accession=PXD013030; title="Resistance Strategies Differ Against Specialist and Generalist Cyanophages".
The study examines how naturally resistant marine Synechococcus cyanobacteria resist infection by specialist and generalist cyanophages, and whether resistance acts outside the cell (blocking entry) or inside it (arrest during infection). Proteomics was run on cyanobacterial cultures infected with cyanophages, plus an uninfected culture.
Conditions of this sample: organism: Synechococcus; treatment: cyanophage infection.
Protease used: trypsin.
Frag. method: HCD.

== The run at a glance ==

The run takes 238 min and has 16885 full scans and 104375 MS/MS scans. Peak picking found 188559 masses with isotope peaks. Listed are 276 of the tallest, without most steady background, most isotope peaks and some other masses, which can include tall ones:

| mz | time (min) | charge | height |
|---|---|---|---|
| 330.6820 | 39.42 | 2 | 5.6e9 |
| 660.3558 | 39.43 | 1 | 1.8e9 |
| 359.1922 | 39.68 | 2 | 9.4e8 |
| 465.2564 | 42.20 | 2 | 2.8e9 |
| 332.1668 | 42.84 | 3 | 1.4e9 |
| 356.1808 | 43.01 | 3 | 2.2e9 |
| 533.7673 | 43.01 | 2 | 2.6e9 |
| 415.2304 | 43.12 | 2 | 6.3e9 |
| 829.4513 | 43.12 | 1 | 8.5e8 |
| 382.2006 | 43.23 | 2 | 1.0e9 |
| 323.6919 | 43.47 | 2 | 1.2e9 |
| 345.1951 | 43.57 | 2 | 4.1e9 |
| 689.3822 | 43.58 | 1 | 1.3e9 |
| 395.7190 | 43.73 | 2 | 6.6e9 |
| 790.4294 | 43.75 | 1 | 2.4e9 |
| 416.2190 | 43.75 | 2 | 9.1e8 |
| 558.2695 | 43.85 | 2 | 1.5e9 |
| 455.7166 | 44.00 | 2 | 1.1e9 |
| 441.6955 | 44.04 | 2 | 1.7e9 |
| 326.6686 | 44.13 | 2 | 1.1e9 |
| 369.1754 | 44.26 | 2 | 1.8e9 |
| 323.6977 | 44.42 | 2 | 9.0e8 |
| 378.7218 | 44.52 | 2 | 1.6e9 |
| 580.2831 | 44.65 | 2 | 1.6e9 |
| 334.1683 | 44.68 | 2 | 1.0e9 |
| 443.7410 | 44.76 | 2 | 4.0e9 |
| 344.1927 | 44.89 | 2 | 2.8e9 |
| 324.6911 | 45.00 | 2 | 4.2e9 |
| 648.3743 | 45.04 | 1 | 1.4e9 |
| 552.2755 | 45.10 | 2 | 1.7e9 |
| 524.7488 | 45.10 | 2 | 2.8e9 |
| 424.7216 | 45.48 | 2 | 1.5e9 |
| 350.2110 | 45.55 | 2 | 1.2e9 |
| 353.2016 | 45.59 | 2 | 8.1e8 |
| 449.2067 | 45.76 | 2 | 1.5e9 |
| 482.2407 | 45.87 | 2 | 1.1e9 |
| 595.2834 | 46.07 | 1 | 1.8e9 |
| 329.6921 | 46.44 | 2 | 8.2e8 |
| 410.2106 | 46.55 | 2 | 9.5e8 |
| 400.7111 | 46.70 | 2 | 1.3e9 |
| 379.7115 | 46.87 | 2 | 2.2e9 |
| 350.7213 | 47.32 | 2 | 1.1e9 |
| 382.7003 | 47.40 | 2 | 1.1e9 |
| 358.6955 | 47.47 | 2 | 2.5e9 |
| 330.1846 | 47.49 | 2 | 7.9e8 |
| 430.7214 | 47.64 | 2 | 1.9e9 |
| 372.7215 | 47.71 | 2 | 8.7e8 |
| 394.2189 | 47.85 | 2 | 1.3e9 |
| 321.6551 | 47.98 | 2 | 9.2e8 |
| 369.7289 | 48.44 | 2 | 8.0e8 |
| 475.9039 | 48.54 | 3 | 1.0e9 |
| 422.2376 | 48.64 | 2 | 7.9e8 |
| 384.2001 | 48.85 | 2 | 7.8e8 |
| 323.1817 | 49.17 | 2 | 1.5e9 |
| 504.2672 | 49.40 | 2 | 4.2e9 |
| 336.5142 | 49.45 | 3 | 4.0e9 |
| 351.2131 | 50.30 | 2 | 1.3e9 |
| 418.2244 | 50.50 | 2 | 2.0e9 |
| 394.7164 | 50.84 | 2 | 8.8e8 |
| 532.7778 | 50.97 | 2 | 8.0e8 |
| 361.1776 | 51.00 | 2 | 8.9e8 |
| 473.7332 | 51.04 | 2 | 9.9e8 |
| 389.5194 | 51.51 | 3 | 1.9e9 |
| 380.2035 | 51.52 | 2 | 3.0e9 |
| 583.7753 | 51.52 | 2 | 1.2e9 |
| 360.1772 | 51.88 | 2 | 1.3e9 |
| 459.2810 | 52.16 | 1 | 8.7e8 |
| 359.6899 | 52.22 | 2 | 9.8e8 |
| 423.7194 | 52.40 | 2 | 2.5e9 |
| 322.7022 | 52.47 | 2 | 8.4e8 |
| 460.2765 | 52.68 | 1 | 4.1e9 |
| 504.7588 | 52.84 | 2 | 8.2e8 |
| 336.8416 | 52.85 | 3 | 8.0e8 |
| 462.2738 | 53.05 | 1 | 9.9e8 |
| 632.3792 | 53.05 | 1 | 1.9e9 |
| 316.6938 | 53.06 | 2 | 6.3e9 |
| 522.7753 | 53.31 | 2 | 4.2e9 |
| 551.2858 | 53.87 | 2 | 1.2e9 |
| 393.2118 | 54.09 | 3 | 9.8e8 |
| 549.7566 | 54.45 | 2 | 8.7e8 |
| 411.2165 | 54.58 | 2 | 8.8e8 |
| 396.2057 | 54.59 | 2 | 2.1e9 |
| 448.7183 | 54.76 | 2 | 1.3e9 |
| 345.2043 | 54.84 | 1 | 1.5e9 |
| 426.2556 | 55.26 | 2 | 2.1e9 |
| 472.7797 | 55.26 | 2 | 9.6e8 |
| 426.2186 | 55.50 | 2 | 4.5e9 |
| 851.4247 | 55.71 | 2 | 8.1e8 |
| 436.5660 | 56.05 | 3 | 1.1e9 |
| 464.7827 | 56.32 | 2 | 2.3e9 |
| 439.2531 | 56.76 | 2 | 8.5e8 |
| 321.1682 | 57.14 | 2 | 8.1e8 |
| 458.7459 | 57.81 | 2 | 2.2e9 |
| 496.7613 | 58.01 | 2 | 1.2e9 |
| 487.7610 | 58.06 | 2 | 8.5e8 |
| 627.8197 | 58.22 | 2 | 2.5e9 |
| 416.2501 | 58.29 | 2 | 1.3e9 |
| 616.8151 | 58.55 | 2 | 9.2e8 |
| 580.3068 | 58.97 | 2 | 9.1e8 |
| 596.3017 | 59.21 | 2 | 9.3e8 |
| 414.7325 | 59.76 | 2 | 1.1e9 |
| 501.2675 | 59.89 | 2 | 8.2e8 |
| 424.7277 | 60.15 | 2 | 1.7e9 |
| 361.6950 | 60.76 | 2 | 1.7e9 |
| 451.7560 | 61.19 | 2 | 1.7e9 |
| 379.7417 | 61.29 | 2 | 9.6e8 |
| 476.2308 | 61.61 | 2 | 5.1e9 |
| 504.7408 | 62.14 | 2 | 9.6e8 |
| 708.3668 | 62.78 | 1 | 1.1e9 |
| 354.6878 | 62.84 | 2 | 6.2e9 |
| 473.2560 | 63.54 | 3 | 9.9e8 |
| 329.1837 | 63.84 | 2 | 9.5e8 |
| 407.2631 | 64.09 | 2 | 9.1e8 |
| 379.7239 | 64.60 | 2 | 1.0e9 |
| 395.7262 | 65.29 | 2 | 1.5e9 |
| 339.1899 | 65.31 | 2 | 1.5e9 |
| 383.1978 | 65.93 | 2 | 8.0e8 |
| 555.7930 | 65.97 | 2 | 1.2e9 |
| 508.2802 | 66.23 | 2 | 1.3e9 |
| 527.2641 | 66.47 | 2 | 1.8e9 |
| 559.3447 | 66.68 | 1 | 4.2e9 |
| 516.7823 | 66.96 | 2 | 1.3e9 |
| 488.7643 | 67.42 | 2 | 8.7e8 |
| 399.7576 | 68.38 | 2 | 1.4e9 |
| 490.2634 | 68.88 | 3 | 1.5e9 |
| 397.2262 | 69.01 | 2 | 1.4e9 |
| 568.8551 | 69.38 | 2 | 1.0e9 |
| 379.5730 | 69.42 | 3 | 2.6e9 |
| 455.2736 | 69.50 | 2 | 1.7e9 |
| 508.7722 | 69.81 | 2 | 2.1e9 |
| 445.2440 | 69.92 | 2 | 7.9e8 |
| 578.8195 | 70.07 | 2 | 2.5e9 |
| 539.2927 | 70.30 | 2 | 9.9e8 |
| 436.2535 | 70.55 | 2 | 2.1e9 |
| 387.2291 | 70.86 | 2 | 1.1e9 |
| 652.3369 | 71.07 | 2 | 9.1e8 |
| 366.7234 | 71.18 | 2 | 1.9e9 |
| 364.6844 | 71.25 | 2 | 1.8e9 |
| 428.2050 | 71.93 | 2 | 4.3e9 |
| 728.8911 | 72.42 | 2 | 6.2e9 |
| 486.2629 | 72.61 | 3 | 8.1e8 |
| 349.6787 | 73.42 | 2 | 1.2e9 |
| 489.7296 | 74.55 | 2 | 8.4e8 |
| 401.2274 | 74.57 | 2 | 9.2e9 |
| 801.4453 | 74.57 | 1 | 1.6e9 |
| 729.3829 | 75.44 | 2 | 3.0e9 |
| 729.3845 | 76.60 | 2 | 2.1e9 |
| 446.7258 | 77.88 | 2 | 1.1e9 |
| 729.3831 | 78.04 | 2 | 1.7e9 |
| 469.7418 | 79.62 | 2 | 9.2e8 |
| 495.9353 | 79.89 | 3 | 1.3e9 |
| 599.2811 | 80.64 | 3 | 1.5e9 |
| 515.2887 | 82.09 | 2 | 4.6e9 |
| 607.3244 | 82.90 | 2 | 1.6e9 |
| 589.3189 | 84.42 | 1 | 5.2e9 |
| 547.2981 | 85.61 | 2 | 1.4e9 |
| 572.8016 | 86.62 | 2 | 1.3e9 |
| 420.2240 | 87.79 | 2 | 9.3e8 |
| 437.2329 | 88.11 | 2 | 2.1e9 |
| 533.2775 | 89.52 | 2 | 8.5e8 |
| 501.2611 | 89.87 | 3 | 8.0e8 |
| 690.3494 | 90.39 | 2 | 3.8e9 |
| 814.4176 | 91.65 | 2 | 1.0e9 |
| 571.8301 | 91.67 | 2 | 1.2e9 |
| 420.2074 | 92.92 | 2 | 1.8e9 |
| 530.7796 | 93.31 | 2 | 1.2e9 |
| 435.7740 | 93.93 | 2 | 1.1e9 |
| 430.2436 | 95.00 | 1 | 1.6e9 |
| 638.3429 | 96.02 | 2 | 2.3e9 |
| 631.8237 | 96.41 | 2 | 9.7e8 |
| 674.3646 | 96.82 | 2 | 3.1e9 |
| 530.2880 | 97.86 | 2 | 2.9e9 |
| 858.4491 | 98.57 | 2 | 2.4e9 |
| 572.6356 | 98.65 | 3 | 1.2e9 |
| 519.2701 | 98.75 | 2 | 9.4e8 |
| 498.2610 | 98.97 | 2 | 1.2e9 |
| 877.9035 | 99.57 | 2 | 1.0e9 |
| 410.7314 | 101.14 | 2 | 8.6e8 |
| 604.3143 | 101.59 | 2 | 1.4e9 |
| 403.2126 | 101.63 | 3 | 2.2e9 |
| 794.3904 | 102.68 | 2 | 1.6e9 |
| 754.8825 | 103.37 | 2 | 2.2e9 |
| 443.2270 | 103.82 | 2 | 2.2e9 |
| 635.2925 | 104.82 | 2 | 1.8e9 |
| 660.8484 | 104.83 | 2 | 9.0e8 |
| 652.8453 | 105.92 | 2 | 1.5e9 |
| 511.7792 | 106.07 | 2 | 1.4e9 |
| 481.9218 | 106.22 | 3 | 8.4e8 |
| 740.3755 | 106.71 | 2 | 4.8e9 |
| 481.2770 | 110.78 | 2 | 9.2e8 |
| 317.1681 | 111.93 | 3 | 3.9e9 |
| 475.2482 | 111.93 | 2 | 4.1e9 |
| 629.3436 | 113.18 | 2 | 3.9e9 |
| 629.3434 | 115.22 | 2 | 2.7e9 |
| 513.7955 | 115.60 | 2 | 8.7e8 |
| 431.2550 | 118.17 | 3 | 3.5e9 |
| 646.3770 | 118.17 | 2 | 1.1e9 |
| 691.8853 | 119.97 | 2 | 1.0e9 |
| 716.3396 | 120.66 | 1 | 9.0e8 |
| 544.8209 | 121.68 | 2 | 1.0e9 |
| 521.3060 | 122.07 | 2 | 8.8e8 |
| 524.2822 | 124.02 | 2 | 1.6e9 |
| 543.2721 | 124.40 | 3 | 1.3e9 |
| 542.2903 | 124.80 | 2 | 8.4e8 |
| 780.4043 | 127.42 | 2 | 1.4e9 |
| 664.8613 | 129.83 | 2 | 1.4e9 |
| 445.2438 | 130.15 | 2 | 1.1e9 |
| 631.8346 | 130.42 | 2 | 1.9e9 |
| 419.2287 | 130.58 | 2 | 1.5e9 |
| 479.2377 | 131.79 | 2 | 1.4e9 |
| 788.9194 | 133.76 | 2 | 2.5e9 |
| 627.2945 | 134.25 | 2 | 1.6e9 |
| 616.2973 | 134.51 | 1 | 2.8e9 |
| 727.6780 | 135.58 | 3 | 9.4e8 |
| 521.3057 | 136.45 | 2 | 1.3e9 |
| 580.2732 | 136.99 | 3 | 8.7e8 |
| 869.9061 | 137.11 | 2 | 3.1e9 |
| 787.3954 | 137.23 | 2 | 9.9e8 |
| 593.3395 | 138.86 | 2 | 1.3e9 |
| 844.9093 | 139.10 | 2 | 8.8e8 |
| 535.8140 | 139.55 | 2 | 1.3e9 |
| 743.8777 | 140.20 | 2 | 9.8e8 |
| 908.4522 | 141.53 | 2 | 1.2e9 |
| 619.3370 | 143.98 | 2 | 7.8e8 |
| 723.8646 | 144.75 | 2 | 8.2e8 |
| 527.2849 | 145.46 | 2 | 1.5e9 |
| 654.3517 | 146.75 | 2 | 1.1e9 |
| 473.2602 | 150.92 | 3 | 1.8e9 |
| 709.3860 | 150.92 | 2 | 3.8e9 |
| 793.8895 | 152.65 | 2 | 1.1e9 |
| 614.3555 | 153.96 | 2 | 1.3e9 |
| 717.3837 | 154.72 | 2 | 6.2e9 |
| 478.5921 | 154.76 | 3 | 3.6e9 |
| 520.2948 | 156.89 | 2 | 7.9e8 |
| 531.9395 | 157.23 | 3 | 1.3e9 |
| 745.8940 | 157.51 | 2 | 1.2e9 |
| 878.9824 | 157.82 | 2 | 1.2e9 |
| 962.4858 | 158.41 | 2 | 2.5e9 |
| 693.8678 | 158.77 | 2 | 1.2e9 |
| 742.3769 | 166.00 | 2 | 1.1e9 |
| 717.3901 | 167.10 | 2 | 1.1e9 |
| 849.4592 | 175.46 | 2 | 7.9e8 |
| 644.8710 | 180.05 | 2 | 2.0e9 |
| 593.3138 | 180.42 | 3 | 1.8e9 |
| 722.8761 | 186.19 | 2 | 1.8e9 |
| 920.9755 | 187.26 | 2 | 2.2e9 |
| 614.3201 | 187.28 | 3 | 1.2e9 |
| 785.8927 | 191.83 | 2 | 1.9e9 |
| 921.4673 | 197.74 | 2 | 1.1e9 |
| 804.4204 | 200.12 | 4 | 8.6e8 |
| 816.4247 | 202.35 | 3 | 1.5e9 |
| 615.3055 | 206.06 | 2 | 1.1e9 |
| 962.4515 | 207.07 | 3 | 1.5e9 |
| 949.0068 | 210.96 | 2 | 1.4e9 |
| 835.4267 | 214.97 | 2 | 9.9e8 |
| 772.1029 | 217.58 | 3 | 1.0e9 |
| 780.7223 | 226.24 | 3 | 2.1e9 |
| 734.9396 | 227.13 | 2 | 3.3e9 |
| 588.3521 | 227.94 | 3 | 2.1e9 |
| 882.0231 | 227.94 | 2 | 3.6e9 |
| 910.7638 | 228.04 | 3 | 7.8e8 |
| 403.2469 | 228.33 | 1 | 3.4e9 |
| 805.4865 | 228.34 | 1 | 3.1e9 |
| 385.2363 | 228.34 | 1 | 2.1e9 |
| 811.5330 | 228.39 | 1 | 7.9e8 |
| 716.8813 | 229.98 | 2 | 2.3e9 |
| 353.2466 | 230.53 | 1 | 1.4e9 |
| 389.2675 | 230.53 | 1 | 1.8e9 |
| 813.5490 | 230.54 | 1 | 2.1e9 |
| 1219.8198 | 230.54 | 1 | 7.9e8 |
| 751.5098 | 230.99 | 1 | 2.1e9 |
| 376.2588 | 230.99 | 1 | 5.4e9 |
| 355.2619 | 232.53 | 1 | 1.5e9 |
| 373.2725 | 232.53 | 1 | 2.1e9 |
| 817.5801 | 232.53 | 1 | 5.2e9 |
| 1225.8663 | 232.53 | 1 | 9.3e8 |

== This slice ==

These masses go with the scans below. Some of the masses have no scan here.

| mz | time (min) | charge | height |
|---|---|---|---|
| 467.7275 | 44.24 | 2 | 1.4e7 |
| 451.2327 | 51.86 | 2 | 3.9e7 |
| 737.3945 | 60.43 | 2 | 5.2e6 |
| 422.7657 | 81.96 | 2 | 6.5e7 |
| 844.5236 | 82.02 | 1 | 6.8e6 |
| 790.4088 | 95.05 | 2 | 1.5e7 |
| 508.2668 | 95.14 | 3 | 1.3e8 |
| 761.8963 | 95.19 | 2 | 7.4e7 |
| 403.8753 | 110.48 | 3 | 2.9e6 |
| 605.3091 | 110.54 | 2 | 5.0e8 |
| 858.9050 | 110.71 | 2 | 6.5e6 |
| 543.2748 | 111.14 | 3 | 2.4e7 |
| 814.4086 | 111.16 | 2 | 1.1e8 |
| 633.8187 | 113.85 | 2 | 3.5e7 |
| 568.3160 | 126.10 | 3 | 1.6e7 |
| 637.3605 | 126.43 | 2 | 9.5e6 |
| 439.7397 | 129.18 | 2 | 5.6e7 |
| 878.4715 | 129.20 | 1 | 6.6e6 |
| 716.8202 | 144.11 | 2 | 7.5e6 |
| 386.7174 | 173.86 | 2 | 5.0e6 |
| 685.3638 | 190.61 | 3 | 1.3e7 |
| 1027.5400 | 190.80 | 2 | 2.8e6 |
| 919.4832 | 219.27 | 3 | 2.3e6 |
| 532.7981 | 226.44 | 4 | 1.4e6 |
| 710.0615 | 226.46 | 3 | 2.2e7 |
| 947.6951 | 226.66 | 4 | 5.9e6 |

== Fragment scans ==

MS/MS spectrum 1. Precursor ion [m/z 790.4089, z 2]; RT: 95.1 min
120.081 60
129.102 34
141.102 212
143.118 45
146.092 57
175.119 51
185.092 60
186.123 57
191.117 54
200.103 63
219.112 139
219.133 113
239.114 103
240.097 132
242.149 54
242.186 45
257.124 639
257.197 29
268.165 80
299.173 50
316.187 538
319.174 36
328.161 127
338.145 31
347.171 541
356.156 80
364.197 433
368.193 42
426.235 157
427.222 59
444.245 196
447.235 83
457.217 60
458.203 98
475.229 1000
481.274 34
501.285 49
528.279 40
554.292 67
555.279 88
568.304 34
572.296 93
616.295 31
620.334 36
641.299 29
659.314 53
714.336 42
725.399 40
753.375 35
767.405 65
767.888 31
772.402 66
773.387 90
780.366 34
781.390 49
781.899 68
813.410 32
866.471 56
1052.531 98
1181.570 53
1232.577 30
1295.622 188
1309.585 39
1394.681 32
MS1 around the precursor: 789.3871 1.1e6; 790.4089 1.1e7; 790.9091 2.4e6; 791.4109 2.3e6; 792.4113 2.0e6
Match: K[Carbamidomethyl]VNEGEVFSGSITR 35%
Assignments: 175.119: y1 +R | 620.334: y6 | 767.405: y7 +F | 866.471: y8 +V | 1052.531: y10 +GE | 1181.570: y11 +E | 1295.622: y12 +N | 1394.681: y13 +V | 528.279: b4 | 714.336: b6 +GE | 813.410: b7 +V | 268.165: b2-NH3 | 257.197: a2 | 781.390: prec-H2O^2 | 781.899: prec-NH3^2 | 120.081: imm. F

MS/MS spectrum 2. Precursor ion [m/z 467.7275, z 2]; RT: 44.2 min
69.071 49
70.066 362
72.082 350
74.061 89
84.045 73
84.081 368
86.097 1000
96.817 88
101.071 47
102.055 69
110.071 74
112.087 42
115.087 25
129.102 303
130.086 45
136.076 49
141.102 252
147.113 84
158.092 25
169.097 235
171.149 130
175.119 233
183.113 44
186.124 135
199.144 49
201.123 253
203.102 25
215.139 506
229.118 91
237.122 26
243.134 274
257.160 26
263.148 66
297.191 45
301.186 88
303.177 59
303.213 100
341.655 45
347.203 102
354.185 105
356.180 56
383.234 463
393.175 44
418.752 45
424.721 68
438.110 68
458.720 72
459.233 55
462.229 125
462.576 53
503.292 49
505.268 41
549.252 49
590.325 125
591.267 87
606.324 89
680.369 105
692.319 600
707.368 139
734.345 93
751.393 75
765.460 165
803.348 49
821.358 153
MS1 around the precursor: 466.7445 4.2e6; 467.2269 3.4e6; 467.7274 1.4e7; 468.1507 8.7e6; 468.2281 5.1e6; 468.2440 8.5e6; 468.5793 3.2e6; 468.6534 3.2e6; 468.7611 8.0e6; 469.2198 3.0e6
Match: IETEDTAR 99%
Assignments: 175.119: y1 +R | 347.203: y3 +TA | 462.229: y4 +D | 591.267: y5 +E | 692.319: y6 +T | 821.358: y7 +E | 243.134: b2 +IE | 158.092: y1-NH3 | 803.348: y7-H2O | 215.139: a2 | 458.720: prec-H2O^2 | 74.061: imm. T | 84.045: imm. E-H2O | 86.097: imm. L/I | 102.055: imm. E | 112.087: imm. R-NH3

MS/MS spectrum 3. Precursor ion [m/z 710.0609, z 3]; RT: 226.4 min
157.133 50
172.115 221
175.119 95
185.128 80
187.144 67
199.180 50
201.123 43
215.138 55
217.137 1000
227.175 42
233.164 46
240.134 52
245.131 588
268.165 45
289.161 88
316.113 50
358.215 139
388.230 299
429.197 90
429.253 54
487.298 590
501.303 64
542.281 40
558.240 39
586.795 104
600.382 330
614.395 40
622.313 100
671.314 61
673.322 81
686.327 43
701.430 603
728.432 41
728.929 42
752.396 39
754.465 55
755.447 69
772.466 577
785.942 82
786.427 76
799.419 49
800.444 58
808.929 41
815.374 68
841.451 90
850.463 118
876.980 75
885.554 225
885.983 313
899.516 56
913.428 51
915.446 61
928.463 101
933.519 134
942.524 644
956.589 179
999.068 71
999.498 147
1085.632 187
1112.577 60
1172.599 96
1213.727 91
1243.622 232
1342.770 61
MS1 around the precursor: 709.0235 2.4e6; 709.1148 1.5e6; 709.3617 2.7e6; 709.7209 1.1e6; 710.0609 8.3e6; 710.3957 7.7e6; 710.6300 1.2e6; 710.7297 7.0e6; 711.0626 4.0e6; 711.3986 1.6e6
Match: MIIAEDIEKEALATLVVNR 99%
Assignments: 175.119: y1 +R | 289.161: y2 +N | 388.230: y3 +V | 487.298: y4 +V | 600.382: y5 +L | 701.430: y6 +T | 772.466: y7 +A | 885.554: y8 +L | 956.589: y9 +A | 1085.632: y10 +E | 1213.727: y11 +K | 1342.770: y12 +E | 728.432: y13^2 +I | 785.942: y14^2 +D | 850.463: y15^2 +E | 885.983: y16^2 +A | 942.524: y17^2 +I | 999.068: y18^2 +I | 245.131: b2 +MI | 358.215: b3 +I | 429.253: b4 +A | 673.322: b6 +ED | 915.446: b8 +IE | 586.795: b10^2 +KE | 1243.622: b11 +A | 622.313: b11^2 | 755.447: y7-NH3 | 841.451: y15-H2O^2 | 876.980: y16-H2O^2 | 933.519: y17-H2O^2 | 217.137: a2 | 157.133: internal IA-CO | 185.128: internal IA | 187.144: internal TL-CO | 199.180: internal II-CO | 215.138: internal TL | 227.175: internal II | 316.113: internal AED | 429.197: internal IAED | 728.929: y13^2 iso1

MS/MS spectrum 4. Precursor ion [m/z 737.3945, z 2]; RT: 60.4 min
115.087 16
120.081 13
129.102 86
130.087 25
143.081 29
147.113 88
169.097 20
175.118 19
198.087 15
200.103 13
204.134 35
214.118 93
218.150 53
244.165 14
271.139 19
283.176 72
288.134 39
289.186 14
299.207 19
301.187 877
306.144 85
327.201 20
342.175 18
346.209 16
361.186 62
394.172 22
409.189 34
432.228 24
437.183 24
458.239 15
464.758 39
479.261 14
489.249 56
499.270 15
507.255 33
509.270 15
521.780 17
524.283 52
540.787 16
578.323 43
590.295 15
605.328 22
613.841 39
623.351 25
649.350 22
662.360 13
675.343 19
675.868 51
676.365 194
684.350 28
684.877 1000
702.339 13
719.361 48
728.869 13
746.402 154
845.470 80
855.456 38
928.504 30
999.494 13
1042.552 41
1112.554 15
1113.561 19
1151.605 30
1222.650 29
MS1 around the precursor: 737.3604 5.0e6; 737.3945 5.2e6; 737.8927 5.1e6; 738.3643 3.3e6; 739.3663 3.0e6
Match: no confident match

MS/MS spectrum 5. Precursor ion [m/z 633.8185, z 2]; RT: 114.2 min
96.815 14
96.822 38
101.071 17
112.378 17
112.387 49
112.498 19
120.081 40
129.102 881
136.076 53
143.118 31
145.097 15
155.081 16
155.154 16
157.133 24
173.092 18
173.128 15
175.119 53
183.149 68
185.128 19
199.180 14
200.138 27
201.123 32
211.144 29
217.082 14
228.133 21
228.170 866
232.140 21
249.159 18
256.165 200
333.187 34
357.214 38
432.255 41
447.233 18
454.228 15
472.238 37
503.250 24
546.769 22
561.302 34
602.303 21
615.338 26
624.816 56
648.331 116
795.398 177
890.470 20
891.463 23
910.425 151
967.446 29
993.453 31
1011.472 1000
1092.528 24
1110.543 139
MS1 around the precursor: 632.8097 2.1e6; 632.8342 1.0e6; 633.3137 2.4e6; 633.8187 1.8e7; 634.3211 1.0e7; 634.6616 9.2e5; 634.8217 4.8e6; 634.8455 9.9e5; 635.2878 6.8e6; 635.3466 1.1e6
Match: [Carbamidomethyl]-VVTDFSEVTGR 80%
Assignments: 175.119: y1 +R | 232.140: y2 +G | 333.187: y3 +T | 432.255: y4 +V | 561.302: y5 +E | 648.331: y6 +S | 795.398: y7 +F | 910.425: y8 +D | 1011.472: y9 +T | 1110.543: y10 +V | 256.165: b2 +[Carbamidomethyl]-VV | 357.214: b3 +T | 472.238: b4 +D | 1092.528: b10 | 993.453: y9-H2O | 546.769: y10-H2O^2 | 454.228: b4-H2O | 129.102: a1 | 228.170: a2 | 624.816: prec-H2O^2 | 173.128: internal VT-CO | 201.123: internal VT | 217.082: internal TD | 120.081: imm. F

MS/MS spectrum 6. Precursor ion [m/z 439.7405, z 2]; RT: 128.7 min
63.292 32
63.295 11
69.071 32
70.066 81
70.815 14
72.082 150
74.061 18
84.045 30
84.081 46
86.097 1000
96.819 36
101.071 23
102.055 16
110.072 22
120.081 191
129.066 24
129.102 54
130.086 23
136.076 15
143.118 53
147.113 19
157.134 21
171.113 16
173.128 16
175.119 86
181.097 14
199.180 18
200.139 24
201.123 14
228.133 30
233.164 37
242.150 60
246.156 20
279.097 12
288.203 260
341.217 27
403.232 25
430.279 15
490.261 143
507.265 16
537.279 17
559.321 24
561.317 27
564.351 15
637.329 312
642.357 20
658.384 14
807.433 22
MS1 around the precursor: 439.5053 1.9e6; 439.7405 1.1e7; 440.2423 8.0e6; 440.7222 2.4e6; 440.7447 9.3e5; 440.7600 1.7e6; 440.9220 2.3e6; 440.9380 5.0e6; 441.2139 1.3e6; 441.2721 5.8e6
Match: AGIFSDLR 99%
Assignments: 175.119: y1 +R | 288.203: y2 +L | 403.232: y3 +D | 490.261: y4 +S | 637.329: y5 +F | 807.433: y7 +GI | 129.066: b2 +AG | 242.150: b3 +I | 101.071: a2 | 143.118: internal GI-CO | 171.113: internal GI | 86.097: imm. L/I | 120.081: imm. F

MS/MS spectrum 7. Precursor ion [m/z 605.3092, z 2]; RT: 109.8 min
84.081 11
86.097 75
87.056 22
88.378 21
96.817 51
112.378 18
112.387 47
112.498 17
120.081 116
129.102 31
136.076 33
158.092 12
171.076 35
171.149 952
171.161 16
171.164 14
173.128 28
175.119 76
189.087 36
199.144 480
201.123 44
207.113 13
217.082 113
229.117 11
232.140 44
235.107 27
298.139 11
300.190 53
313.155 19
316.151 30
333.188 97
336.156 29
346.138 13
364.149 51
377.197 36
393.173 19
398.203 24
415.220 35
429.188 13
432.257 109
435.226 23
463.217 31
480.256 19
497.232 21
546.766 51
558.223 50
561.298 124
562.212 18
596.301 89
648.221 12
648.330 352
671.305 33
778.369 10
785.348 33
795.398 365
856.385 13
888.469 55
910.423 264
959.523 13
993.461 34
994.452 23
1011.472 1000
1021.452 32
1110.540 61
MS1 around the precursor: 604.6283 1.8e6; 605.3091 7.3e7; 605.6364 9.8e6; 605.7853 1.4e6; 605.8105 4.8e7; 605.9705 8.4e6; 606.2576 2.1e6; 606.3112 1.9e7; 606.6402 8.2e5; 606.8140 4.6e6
Match: VVTDFSEVTGR 99%
Assignments: 175.119: y1 +R | 232.140: y2 +G | 333.188: y3 +T | 432.257: y4 +V | 561.298: y5 +E | 648.330: y6 +S | 795.398: y7 +F | 398.203: y7^2 | 910.423: y8 +D | 1011.472: y9 +T | 1110.540: y10 +V | 199.144: b2 +VV | 300.190: b3 +T | 415.220: b4 +D | 158.092: y1-NH3 | 316.151: y6-NH3^2 | 993.461: y9-H2O | 994.452: y9-NH3 | 497.232: y9-H2O^2 | 546.766: y10-H2O^2 | 171.149: a2 | 596.301: prec-H2O^2 | 173.128: internal VT-CO | 189.087: internal TD-CO | 201.123: internal VT | 207.113: internal FS-CO | 217.082: internal TD | 229.117: internal EV | 235.107: internal FS | 346.138: internal TDF-H2O | 364.149: internal TDF | 463.217: internal VTDF | 120.081: imm. F

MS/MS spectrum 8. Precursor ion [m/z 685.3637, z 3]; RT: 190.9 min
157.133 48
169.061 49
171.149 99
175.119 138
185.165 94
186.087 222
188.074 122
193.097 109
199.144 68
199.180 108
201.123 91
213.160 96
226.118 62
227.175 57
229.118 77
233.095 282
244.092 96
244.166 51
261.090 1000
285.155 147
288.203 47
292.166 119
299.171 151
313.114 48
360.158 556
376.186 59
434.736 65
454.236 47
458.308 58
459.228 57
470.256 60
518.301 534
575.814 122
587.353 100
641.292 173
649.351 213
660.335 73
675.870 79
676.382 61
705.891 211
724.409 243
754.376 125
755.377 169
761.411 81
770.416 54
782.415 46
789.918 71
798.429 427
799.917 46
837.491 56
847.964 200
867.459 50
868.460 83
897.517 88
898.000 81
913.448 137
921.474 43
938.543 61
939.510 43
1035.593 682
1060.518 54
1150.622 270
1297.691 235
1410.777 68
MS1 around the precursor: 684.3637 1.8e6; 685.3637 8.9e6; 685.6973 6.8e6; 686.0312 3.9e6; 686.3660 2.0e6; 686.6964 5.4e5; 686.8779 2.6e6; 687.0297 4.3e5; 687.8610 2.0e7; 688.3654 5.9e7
Match: MEVVGQLFDPTLHEAVLR 99%
Assignments: 175.119: y1 +R | 288.203: y2 +L | 458.308: y4 +AV | 587.353: y5 +E | 724.409: y6 +H | 837.491: y7 +L | 938.543: y8 +T | 1035.593: y9 +P | 518.301: y9^2 | 1150.622: y10 +D | 575.814: y10^2 | 1297.691: y11 +F | 649.351: y11^2 | 1410.777: y12 +L | 705.891: y12^2 | 798.429: y14^2 +GQ | 847.964: y15^2 +V | 261.090: b2 +ME | 360.158: b3 +V | 459.228: b4 +V | 761.411: y13-NH3^2 | 789.918: y14-NH3^2 | 233.095: a2 | 171.149: internal VV-CO | 185.165: internal VL-CO | 186.087: internal GQ | 199.144: internal VV | 201.123: internal EV-CO | 213.160: internal VL | 229.118: internal EV | 285.155: internal VGQ | 299.171: internal GQL | 376.186: internal LFD

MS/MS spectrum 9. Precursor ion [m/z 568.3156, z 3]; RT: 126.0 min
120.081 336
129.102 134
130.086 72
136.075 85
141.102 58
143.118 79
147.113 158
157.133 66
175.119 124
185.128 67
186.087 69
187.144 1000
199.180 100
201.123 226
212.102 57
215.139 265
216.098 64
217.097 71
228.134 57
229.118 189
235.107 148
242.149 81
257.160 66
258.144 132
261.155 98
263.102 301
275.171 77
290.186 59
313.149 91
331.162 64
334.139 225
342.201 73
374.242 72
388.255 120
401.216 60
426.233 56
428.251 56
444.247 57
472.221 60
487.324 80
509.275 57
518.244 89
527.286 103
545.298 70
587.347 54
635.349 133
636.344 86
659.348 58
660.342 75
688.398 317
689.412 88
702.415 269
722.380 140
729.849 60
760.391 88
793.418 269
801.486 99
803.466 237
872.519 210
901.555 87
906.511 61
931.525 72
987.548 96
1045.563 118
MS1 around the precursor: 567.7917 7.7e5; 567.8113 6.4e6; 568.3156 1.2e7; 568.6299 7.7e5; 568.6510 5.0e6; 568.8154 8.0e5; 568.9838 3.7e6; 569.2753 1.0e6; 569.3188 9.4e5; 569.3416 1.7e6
Match: TITGTALNQTSQVLQK 98%
Assignments: 147.113: y1 +K | 275.171: y2 +Q | 388.255: y3 +L | 487.324: y4 +V | 702.415: y6 +SQ | 803.466: y7 +T | 931.525: y8 +Q | 1045.563: y9 +N | 215.139: b2 +TI | 545.298: b6 | 129.102: y1-H2O | 130.086: y1-NH3 | 257.160: y2-H2O | 258.144: y2-NH3 | 527.286: b6-H2O | 187.144: a2 | 331.162: internal TGTA | 428.251: internal SQVL

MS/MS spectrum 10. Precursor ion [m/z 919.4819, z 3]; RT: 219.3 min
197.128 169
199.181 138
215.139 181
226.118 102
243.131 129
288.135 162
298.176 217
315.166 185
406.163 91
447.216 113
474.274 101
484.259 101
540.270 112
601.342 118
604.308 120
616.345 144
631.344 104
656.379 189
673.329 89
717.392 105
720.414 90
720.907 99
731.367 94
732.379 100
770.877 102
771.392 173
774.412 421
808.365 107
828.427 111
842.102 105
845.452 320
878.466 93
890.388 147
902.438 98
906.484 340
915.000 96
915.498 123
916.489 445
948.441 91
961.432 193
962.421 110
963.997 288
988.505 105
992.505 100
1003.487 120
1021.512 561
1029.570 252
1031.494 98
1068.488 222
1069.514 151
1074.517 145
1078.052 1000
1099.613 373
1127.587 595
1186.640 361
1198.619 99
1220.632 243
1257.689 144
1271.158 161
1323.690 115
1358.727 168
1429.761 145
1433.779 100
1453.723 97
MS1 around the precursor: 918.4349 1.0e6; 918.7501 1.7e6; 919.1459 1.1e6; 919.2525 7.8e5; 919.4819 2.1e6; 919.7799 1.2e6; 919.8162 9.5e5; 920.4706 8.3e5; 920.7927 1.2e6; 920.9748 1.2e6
Match: LTTWVIDDGSLDRTPQLLDQLAER with an M+1 precursor 90%
Assignments: 616.345: y5 | 731.367: y6 +D | 906.484: y16^2 | 963.997: y17^2 +D | 1021.512: y18^2 +D | 1078.052: y19^2 +I | 1127.587: y20^2 +V | 1220.632: y21^2 +W | 1271.158: y22^2 +T | 215.139: b2 +LT | 601.342: b5 +TWV | 197.128: b2-H2O | 298.176: b3-H2O | 484.259: b4-H2O

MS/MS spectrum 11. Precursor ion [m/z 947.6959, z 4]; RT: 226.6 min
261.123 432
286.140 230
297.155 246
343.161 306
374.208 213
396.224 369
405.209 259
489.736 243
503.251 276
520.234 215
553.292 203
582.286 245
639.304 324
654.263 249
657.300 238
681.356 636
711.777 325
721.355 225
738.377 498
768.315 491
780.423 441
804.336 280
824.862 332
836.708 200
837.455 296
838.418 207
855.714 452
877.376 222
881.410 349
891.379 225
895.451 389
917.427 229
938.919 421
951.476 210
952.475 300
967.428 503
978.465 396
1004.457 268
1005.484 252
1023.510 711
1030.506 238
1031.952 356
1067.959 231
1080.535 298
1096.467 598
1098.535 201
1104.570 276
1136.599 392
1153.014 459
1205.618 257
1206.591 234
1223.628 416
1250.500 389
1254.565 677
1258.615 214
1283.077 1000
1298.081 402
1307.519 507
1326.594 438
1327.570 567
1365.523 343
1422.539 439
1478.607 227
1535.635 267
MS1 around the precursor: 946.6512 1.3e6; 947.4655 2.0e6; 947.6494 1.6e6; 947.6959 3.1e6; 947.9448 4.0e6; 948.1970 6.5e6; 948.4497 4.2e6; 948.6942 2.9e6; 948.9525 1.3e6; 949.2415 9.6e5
Match: AGPAVDAVVDQISPYLEEGDLLIDGGNSDYH[Carbamidomethyl]DTER 60% or AGPAVDAVVDQISPYLEEGDLLIDGGNSD[Carbamidomethyl]YHDTER 10%
Assignments (top candidate): 405.209: y3 +TER | 520.234: y4 +D | 877.376: y6 +YH[Carbamidomethyl] | 1250.500: y10 | 1307.519: y11 +G | 654.263: y11^2 | 1422.539: y12 +D | 711.777: y12^2 | 1535.635: y13 +I | 768.315: y13^2 | 824.862: y14^2 +L | 881.410: y15^2 +L | 938.919: y16^2 +D | 967.428: y17^2 +G | 1031.952: y18^2 +E | 1096.467: y19^2 +E | 1153.014: y20^2 +L | 1283.077: y22^2 +PY | 855.714: y22^3 | 1326.594: y23^2 +S | 297.155: b4 | 396.224: b5 +V | 582.286: b7 +DA | 681.356: b8 +V | 780.423: b9 +V | 895.451: b10 +D | 1023.510: b11 +Q | 1136.599: b12 +I | 1223.628: b13 +S | 1205.618: b13-H2O | 1206.591: b13-NH3 | 261.123: internal PY | 286.140: internal AVD | 343.161: internal VDQ | 374.208: internal PYL | 503.251: internal PYLE

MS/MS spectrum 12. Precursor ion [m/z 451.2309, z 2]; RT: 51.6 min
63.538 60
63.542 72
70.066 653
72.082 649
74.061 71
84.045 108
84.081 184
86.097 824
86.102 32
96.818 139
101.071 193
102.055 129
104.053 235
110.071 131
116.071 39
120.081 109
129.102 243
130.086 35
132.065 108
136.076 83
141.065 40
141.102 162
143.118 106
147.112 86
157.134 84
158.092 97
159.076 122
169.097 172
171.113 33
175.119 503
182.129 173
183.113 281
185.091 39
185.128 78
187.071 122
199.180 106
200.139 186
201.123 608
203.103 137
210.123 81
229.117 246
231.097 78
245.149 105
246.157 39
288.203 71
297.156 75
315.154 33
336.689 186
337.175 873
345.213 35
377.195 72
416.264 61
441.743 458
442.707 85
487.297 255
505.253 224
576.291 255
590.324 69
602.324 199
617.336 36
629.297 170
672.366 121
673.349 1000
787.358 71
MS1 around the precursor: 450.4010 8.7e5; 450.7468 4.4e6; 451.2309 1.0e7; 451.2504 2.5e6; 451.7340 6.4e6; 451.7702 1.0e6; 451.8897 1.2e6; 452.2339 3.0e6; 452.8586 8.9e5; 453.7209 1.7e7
Match: VEPAQMAR 99%
Assignments: 175.119: y1 +R | 246.157: y2 +A | 377.195: y3 +M | 505.253: y4 +Q | 576.291: y5 +A | 673.349: y6 +P | 337.175: y6^2 | 229.117: b2 +VE | 158.092: y1-NH3 | 201.123: a2 | 141.102: internal PA-CO | 169.097: internal PA | 297.156: internal PAQ | 70.066: imm. P | 72.082: imm. V | 84.045: imm. E-H2O | 101.071: imm. Q | 102.055: imm. E | 104.053: imm. M

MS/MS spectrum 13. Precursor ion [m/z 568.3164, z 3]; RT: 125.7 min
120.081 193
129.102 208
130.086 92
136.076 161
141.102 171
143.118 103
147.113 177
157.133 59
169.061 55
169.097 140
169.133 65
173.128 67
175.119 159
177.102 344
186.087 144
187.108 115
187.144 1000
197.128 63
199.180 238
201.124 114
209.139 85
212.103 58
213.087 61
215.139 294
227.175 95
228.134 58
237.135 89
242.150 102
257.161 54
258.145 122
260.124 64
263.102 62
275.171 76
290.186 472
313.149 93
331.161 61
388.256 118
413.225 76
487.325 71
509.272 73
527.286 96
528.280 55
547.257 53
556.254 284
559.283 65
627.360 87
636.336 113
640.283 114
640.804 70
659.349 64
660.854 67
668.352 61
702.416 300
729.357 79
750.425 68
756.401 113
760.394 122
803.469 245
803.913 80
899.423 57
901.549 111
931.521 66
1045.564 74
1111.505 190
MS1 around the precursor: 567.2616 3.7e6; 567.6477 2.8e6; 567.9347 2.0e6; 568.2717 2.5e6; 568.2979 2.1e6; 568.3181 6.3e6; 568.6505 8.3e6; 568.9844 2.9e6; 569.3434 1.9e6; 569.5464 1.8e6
Same precursor as scan 9 and at about the same time. The peaks in common include scan 9's y1, y2, y3, y4, y6, y7, y8 and y9.
Match: TITGTALNQTSQVLQK 99%
Assignments: 147.113: y1 +K | 275.171: y2 +Q | 388.256: y3 +L | 487.325: y4 +V | 702.416: y6 +SQ | 803.469: y7 +T | 931.521: y8 +Q | 1045.564: y9 +N | 215.139: b2 +TI | 129.102: y1-H2O | 130.086: y1-NH3 | 257.161: y2-H2O | 258.145: y2-NH3 | 197.128: b2-H2O | 527.286: b6-H2O | 187.144: a2 | 260.124: internal TGT | 331.161: internal TGTA

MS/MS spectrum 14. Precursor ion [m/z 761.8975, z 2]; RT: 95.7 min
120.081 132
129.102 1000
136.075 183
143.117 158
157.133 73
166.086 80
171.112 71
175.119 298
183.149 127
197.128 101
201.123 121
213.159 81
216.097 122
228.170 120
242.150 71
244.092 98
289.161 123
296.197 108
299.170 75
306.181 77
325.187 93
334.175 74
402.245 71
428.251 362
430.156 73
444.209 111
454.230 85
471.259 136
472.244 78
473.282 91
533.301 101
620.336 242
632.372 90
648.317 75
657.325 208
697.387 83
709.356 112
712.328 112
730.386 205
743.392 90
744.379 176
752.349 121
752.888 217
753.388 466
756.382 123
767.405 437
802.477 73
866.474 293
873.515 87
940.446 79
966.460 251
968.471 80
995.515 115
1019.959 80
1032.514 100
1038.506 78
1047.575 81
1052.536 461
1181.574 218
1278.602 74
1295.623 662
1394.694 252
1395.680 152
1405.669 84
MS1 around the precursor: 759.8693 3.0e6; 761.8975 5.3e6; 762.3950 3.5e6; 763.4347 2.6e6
Match: KVNEGEVFSGSITR 99%
Assignments: 175.119: y1 +R | 533.301: y5 | 620.336: y6 +S | 767.405: y7 +F | 866.474: y8 +V | 995.515: y9 +E | 1052.536: y10 +G | 1181.574: y11 +E | 1295.623: y12 +N | 648.317: y12^2 | 1394.694: y13 +V | 228.170: b2 +KV | 471.259: b4 +NE | 657.325: b6 +GE | 756.382: b7 +V | 1278.602: y12-NH3 | 325.187: b3-NH3 | 454.230: b4-NH3 | 752.888: prec-H2O^2 | 753.388: prec-NH3^2 | 201.123: internal SI | 216.097: internal NE-CO | 244.092: internal NE | 334.175: internal VFS | 430.156: internal NEGE | 120.081: imm. F

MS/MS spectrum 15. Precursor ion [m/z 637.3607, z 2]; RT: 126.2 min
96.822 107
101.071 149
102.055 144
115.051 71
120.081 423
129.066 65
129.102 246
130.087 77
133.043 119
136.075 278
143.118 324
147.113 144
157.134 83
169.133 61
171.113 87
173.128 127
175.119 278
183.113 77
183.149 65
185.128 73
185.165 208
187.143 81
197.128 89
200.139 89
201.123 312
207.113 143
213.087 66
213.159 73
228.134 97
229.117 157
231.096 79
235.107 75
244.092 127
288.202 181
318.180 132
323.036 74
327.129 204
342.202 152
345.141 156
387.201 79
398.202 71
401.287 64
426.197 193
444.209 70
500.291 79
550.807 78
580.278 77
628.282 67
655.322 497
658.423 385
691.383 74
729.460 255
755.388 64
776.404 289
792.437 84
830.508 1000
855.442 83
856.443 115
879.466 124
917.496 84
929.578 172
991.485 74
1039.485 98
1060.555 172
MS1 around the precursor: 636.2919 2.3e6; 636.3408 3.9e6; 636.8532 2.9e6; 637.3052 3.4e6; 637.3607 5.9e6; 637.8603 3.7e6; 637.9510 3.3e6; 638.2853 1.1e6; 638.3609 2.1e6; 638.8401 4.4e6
Match: GGETVTAGSILIR 99%
Assignments: 175.119: y1 +R | 288.202: y2 +I | 401.287: y3 +L | 658.423: y6 +GSI | 729.460: y7 +A | 830.508: y8 +T | 929.578: y9 +V | 115.051: b2 +GG | 244.092: b3 +E | 345.141: b4 +T | 444.209: b5 +V | 327.129: b4-H2O | 426.197: b5-H2O | 102.055: imm. E

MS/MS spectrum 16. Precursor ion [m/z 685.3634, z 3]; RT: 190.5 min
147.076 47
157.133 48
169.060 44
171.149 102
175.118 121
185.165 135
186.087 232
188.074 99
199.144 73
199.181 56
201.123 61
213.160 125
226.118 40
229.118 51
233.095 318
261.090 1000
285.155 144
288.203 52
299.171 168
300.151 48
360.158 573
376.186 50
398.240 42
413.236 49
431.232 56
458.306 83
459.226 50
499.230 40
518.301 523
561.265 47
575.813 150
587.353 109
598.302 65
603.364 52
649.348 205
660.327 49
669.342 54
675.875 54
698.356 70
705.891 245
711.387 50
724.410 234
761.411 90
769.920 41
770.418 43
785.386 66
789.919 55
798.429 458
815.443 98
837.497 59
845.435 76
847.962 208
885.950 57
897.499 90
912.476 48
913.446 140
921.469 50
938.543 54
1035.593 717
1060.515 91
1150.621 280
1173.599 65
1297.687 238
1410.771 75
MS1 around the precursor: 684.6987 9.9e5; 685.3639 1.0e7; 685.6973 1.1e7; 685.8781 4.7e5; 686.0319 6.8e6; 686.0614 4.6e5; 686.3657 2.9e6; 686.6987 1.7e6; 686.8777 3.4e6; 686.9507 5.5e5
The same precursor as scan 8 and at about the same time. Shared peaks include that scan's y10, y10^2, y11, y11^2, y12, y12^2, y14^2 and y15^2.
Match: MEVVGQLFDPTLHEAVLR 99%
Assignments: 175.118: y1 +R | 288.203: y2 +L | 458.306: y4 +AV | 587.353: y5 +E | 724.410: y6 +H | 837.497: y7 +L | 938.543: y8 +T | 1035.593: y9 +P | 518.301: y9^2 | 1150.621: y10 +D | 575.813: y10^2 | 1297.687: y11 +F | 649.348: y11^2 | 1410.771: y12 +L | 705.891: y12^2 | 769.920: y13^2 +Q | 798.429: y14^2 +G | 847.962: y15^2 +V | 897.499: y16^2 +V | 261.090: b2 +ME | 360.158: b3 +V | 459.226: b4 +V | 761.411: y13-NH3^2 | 789.919: y14-NH3^2 | 233.095: a2 | 431.232: a4 | 171.149: internal VV-CO | 185.165: internal VL-CO | 186.087: internal GQ | 199.144: internal VV | 201.123: internal EV-CO | 213.160: internal VL | 229.118: internal EV | 285.155: internal VGQ | 299.171: internal GQL | 376.186: internal LFD | 398.240: internal VGQL | 770.418: y13^2 iso1

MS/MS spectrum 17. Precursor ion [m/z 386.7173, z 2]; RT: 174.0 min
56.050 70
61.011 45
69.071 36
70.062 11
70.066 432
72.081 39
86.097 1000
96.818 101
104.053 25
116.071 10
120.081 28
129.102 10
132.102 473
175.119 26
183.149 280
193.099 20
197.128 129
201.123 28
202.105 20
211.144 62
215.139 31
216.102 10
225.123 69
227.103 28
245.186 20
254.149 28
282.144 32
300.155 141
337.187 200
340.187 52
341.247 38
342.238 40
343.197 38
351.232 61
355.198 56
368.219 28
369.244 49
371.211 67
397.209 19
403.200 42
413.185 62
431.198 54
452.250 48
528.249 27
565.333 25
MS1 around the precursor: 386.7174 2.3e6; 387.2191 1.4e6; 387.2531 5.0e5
Match: ELGMPII 90%
Assignments: 132.102: y1 +I | 245.186: y2 +I | 342.238: y3 +P | 300.155: b3 +ELG | 431.198: b4 +M | 528.249: b5 +P | 225.123: b2-H2O | 282.144: b3-H2O | 413.185: b4-H2O | 215.139: a2 | 403.200: a4 | 183.149: internal PI-CO | 211.144: internal PI | 70.066: imm. P | 86.097: imm. L/I | 104.053: imm. M

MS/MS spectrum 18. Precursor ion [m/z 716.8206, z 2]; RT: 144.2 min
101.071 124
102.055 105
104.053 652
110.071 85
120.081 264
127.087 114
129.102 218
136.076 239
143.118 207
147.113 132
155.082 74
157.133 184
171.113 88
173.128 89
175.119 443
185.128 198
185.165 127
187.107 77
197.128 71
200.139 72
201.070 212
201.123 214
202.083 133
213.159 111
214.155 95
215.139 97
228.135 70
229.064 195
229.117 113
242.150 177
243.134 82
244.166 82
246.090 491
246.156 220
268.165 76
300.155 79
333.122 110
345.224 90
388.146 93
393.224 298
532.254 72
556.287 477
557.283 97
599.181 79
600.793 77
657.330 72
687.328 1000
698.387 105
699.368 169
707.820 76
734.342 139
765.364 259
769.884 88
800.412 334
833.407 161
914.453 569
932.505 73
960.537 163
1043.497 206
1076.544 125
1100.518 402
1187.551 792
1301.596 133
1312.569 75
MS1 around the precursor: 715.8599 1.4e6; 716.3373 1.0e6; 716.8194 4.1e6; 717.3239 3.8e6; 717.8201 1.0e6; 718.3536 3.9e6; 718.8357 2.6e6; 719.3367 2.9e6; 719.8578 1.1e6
Match: MNSGENIMYFAR 99%
Assignments: 175.119: y1 +R | 246.156: y2 +A | 393.224: y3 +F | 556.287: y4 +Y | 687.328: y5 +M | 800.412: y6 +I | 914.453: y7 +N | 1043.497: y8 +E | 1100.518: y9 +G | 1187.551: y10 +S | 1301.596: y11 +N | 246.090: b2 +MN | 333.122: b3 +S | 229.064: b2-NH3 | 707.820: prec-H2O^2 | 200.139: internal NI-CO | 202.083: internal NS | 228.135: internal NI | 388.146: internal NSGE | 102.055: imm. E | 104.053: imm. M | 120.081: imm. F | 136.076: imm. Y

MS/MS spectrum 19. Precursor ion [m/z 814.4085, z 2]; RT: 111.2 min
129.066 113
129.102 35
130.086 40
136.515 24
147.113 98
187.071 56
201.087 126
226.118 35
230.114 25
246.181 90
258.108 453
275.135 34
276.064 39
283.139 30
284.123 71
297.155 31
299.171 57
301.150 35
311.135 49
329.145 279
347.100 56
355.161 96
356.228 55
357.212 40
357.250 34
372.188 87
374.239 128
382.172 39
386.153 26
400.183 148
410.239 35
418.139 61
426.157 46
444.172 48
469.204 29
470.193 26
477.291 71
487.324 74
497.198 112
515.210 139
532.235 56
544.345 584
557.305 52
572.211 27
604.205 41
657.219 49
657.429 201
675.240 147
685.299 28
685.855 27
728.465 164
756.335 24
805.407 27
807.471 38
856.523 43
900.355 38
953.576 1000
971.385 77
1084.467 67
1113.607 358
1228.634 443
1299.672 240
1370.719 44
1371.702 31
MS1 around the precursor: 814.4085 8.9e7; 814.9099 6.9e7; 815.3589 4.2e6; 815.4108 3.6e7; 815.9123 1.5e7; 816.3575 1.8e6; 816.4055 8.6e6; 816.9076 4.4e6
Match: AGEAADC[Carbamidomethyl]PQAIGLQVK 99%
Assignments: 147.113: y1 +K | 246.181: y2 +V | 374.239: y3 +Q | 487.324: y4 +L | 544.345: y5 +G | 657.429: y6 +I | 728.465: y7 +A | 856.523: y8 +Q | 953.576: y9 +P | 477.291: y9^2 | 1113.607: y10 +C[Carbamidomethyl] | 557.305: y10^2 | 1228.634: y11 +D | 1299.672: y12 +A | 1370.719: y13 +A | 685.855: y13^2 | 129.066: b2 +AG | 258.108: b3 +E | 329.145: b4 +A | 400.183: b5 +A | 515.210: b6 +D | 675.240: b7 +C[Carbamidomethyl] | 900.355: b9 +PQ | 971.385: b10 +A | 1084.467: b11 +I | 129.102: y1-H2O | 130.086: y1-NH3 | 356.228: y3-H2O | 357.212: y3-NH3 | 311.135: b4-H2O | 382.172: b5-H2O | 497.198: b6-H2O | 230.114: a3 | 301.150: a4 | 372.188: a5 | 805.407: prec-H2O^2 | 187.071: internal GE | 201.087: internal EA | 226.118: internal PQ | 276.064: internal DC[Carbamidomethyl] | 297.155: internal PQA | 299.171: internal GLQ | 347.100: internal ADC[Carbamidomethyl] | 410.239: internal PQAI | 418.139: internal AADC[Carbamidomethyl]

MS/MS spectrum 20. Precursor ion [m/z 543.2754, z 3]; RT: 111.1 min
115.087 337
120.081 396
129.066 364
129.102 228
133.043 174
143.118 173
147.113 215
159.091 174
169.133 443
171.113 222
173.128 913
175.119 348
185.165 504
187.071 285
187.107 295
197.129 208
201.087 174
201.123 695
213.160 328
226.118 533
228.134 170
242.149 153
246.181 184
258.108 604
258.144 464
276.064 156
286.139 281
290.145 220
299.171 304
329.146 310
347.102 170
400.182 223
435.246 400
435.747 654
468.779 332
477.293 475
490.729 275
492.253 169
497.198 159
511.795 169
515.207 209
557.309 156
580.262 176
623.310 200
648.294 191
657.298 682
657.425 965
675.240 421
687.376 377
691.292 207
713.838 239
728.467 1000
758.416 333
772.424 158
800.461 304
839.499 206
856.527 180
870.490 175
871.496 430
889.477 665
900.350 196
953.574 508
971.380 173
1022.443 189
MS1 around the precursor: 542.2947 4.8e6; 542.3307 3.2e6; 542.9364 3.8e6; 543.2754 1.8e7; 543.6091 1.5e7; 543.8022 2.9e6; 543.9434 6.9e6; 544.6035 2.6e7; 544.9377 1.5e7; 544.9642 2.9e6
Same neutral mass as scan 19, in a different charge state and at about the same time. Recurring here: scan 19's y1, y2, y6, y7, y8, y9, y9^2 and y10^2.
Match: AGEAADC[Carbamidomethyl]PQAIGLQVK 99%
Assignments: 147.113: y1 +K | 246.181: y2 +V | 657.425: y6 | 728.467: y7 +A | 856.527: y8 +Q | 953.574: y9 +P | 477.293: y9^2 | 557.309: y10^2 +C[Carbamidomethyl] | 129.066: b2 +AG | 258.108: b3 +E | 329.146: b4 +A | 400.182: b5 +A | 515.207: b6 +D | 675.240: b7 +C[Carbamidomethyl] | 900.350: b9 +PQ | 971.380: b10 +A | 129.102: y1-H2O | 839.499: y8-NH3 | 468.779: y9-NH3^2 | 497.198: b6-H2O | 242.149: internal AIG | 299.171: internal GLQ | 347.102: internal ADC[Carbamidomethyl] | 133.043: imm. C(cam)

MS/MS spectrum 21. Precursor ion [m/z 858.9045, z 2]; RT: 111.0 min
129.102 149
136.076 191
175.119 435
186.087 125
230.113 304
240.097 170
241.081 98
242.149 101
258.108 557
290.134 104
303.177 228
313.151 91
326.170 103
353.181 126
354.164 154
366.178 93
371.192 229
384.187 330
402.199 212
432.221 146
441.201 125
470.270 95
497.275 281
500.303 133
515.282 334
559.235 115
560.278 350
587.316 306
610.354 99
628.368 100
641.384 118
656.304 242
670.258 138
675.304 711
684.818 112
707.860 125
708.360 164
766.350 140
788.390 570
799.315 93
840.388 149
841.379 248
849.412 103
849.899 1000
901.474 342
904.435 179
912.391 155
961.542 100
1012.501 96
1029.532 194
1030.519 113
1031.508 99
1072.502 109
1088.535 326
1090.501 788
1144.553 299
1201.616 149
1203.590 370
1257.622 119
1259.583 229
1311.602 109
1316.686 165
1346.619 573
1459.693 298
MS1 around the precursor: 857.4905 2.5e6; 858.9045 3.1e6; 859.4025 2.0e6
Match: QEISDDQLLDQEQR 99%
Assignments: 175.119: y1 +R | 303.177: y2 +Q | 432.221: y3 +E | 560.278: y4 +Q | 675.304: y5 +D | 788.390: y6 +L | 901.474: y7 +L | 1029.532: y8 +Q | 1144.553: y9 +D | 1259.583: y10 +D | 1346.619: y11 +S | 1459.693: y12 +I | 258.108: b2 +QE | 371.192: b3 +I | 1012.501: y8-NH3 | 240.097: b2-H2O | 241.081: b2-NH3 | 353.181: b3-H2O | 354.164: b3-NH3 | 441.201: b4-NH3 | 799.315: b7-NH3 | 912.391: b8-NH3 | 230.113: a2 | 849.899: prec-H2O^2 | 242.149: internal QL

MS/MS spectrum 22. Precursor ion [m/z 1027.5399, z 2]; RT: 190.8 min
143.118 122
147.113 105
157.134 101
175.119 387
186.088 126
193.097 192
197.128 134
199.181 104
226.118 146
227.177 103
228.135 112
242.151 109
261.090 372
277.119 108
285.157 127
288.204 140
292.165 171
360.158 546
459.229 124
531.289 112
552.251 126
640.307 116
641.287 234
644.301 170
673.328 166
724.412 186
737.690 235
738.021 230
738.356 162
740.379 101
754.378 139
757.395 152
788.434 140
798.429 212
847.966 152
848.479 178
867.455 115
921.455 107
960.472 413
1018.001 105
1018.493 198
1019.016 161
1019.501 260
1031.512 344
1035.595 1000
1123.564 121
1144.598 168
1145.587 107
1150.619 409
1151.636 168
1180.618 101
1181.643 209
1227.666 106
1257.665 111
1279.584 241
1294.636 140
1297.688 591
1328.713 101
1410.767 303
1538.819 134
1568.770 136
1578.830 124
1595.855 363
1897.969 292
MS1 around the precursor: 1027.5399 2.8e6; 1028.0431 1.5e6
Same neutral mass as scan 16, in a different charge state and at about the same time. Recurring here: that scan's y2, y6, y9, y10, y11, y12, y14^2 and y15^2.
Match: MEVVGQLFDPTLHEAVLR 99%
Assignments: 175.119: y1 +R | 288.204: y2 +L | 724.412: y6 | 1035.595: y9 +PTL | 1150.619: y10 +D | 1297.688: y11 +F | 1410.767: y12 +L | 1538.819: y13 +Q | 1595.855: y14 +G | 798.429: y14^2 | 847.966: y15^2 +V | 261.090: b2 +ME | 360.158: b3 +V | 459.229: b4 +V | 644.301: b6 +GQ | 757.395: b7 +L | 1019.501: b9 +FD | 1578.830: y14-NH3 | 1019.016: prec-NH3^2 | 186.088: internal GQ | 242.151: internal QL | 285.157: internal VGQ

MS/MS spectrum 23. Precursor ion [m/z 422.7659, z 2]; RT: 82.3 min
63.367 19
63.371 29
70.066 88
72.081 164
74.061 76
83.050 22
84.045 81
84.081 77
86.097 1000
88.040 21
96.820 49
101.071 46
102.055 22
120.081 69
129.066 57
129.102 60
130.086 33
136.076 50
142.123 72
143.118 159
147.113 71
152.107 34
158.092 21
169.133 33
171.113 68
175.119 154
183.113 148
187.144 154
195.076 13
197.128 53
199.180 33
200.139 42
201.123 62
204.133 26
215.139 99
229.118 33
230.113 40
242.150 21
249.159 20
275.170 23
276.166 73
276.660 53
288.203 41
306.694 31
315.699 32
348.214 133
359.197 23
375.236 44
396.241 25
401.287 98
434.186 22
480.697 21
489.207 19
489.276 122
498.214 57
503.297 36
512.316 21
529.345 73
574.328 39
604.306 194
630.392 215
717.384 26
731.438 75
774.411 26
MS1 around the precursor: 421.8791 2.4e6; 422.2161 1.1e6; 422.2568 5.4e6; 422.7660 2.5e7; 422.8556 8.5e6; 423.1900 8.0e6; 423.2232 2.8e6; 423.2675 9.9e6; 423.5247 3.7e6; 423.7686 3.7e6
Match: LTTQLIR 99%
Assignments: 175.119: y1 +R | 288.203: y2 +I | 401.287: y3 +L | 529.345: y4 +Q | 630.392: y5 +T | 315.699: y5^2 | 731.438: y6 +T | 215.139: b2 +LT | 158.092: y1-NH3 | 512.316: y4-NH3 | 306.694: y5-H2O^2 | 197.128: b2-H2O | 187.144: a2 | 230.113: internal TQ | 242.150: internal QL | 74.061: imm. T | 84.045: imm. Q-NH3 | 86.097: imm. L/I | 101.071: imm. Q

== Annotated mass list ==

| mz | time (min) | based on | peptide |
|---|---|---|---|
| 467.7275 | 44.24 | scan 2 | IETEDTAR |
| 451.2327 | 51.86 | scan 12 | VEPAQMAR |
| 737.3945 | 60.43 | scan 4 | unknown |
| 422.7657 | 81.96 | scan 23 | LTTQLIR |
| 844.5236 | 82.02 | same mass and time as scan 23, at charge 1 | LTTQLIR |
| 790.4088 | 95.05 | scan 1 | K[Carbamidomethyl]VNEGEVFSGSITR (only a guess) |
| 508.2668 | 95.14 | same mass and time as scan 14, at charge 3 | KVNEGEVFSGSITR |
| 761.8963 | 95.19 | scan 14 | KVNEGEVFSGSITR |
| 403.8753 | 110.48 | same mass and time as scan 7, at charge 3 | VVTDFSEVTGR |
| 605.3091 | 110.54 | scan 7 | VVTDFSEVTGR |
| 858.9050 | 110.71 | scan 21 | QEISDDQLLDQEQR |
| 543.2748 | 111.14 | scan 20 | AGEAADC[Carbamidomethyl]PQAIGLQVK |
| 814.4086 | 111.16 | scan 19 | AGEAADC[Carbamidomethyl]PQAIGLQVK |
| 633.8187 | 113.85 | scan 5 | [Carbamidomethyl]-VVTDFSEVTGR (uncertain) |
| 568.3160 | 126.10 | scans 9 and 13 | TITGTALNQTSQVLQK |
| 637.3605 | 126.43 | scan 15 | GGETVTAGSILIR |
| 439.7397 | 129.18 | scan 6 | AGIFSDLR |
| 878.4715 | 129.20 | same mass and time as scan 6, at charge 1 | AGIFSDLR |
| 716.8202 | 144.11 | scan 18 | MNSGENIMYFAR |
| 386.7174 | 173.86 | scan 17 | ELGMPII |
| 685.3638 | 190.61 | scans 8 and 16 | MEVVGQLFDPTLHEAVLR |
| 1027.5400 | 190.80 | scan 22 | MEVVGQLFDPTLHEAVLR |
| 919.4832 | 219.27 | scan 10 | LTTWVIDDGSLDRTPQLLDQLAER with an M+1 precursor |
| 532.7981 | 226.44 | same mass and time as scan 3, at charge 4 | MIIAEDIEKEALATLVVNR |
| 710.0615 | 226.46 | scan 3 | MIIAEDIEKEALATLVVNR |
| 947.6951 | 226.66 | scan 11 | AGPAVDAVVDQISPYLEEGDLLIDGGNSDYH[Carbamidomethyl]DTER (uncertain) |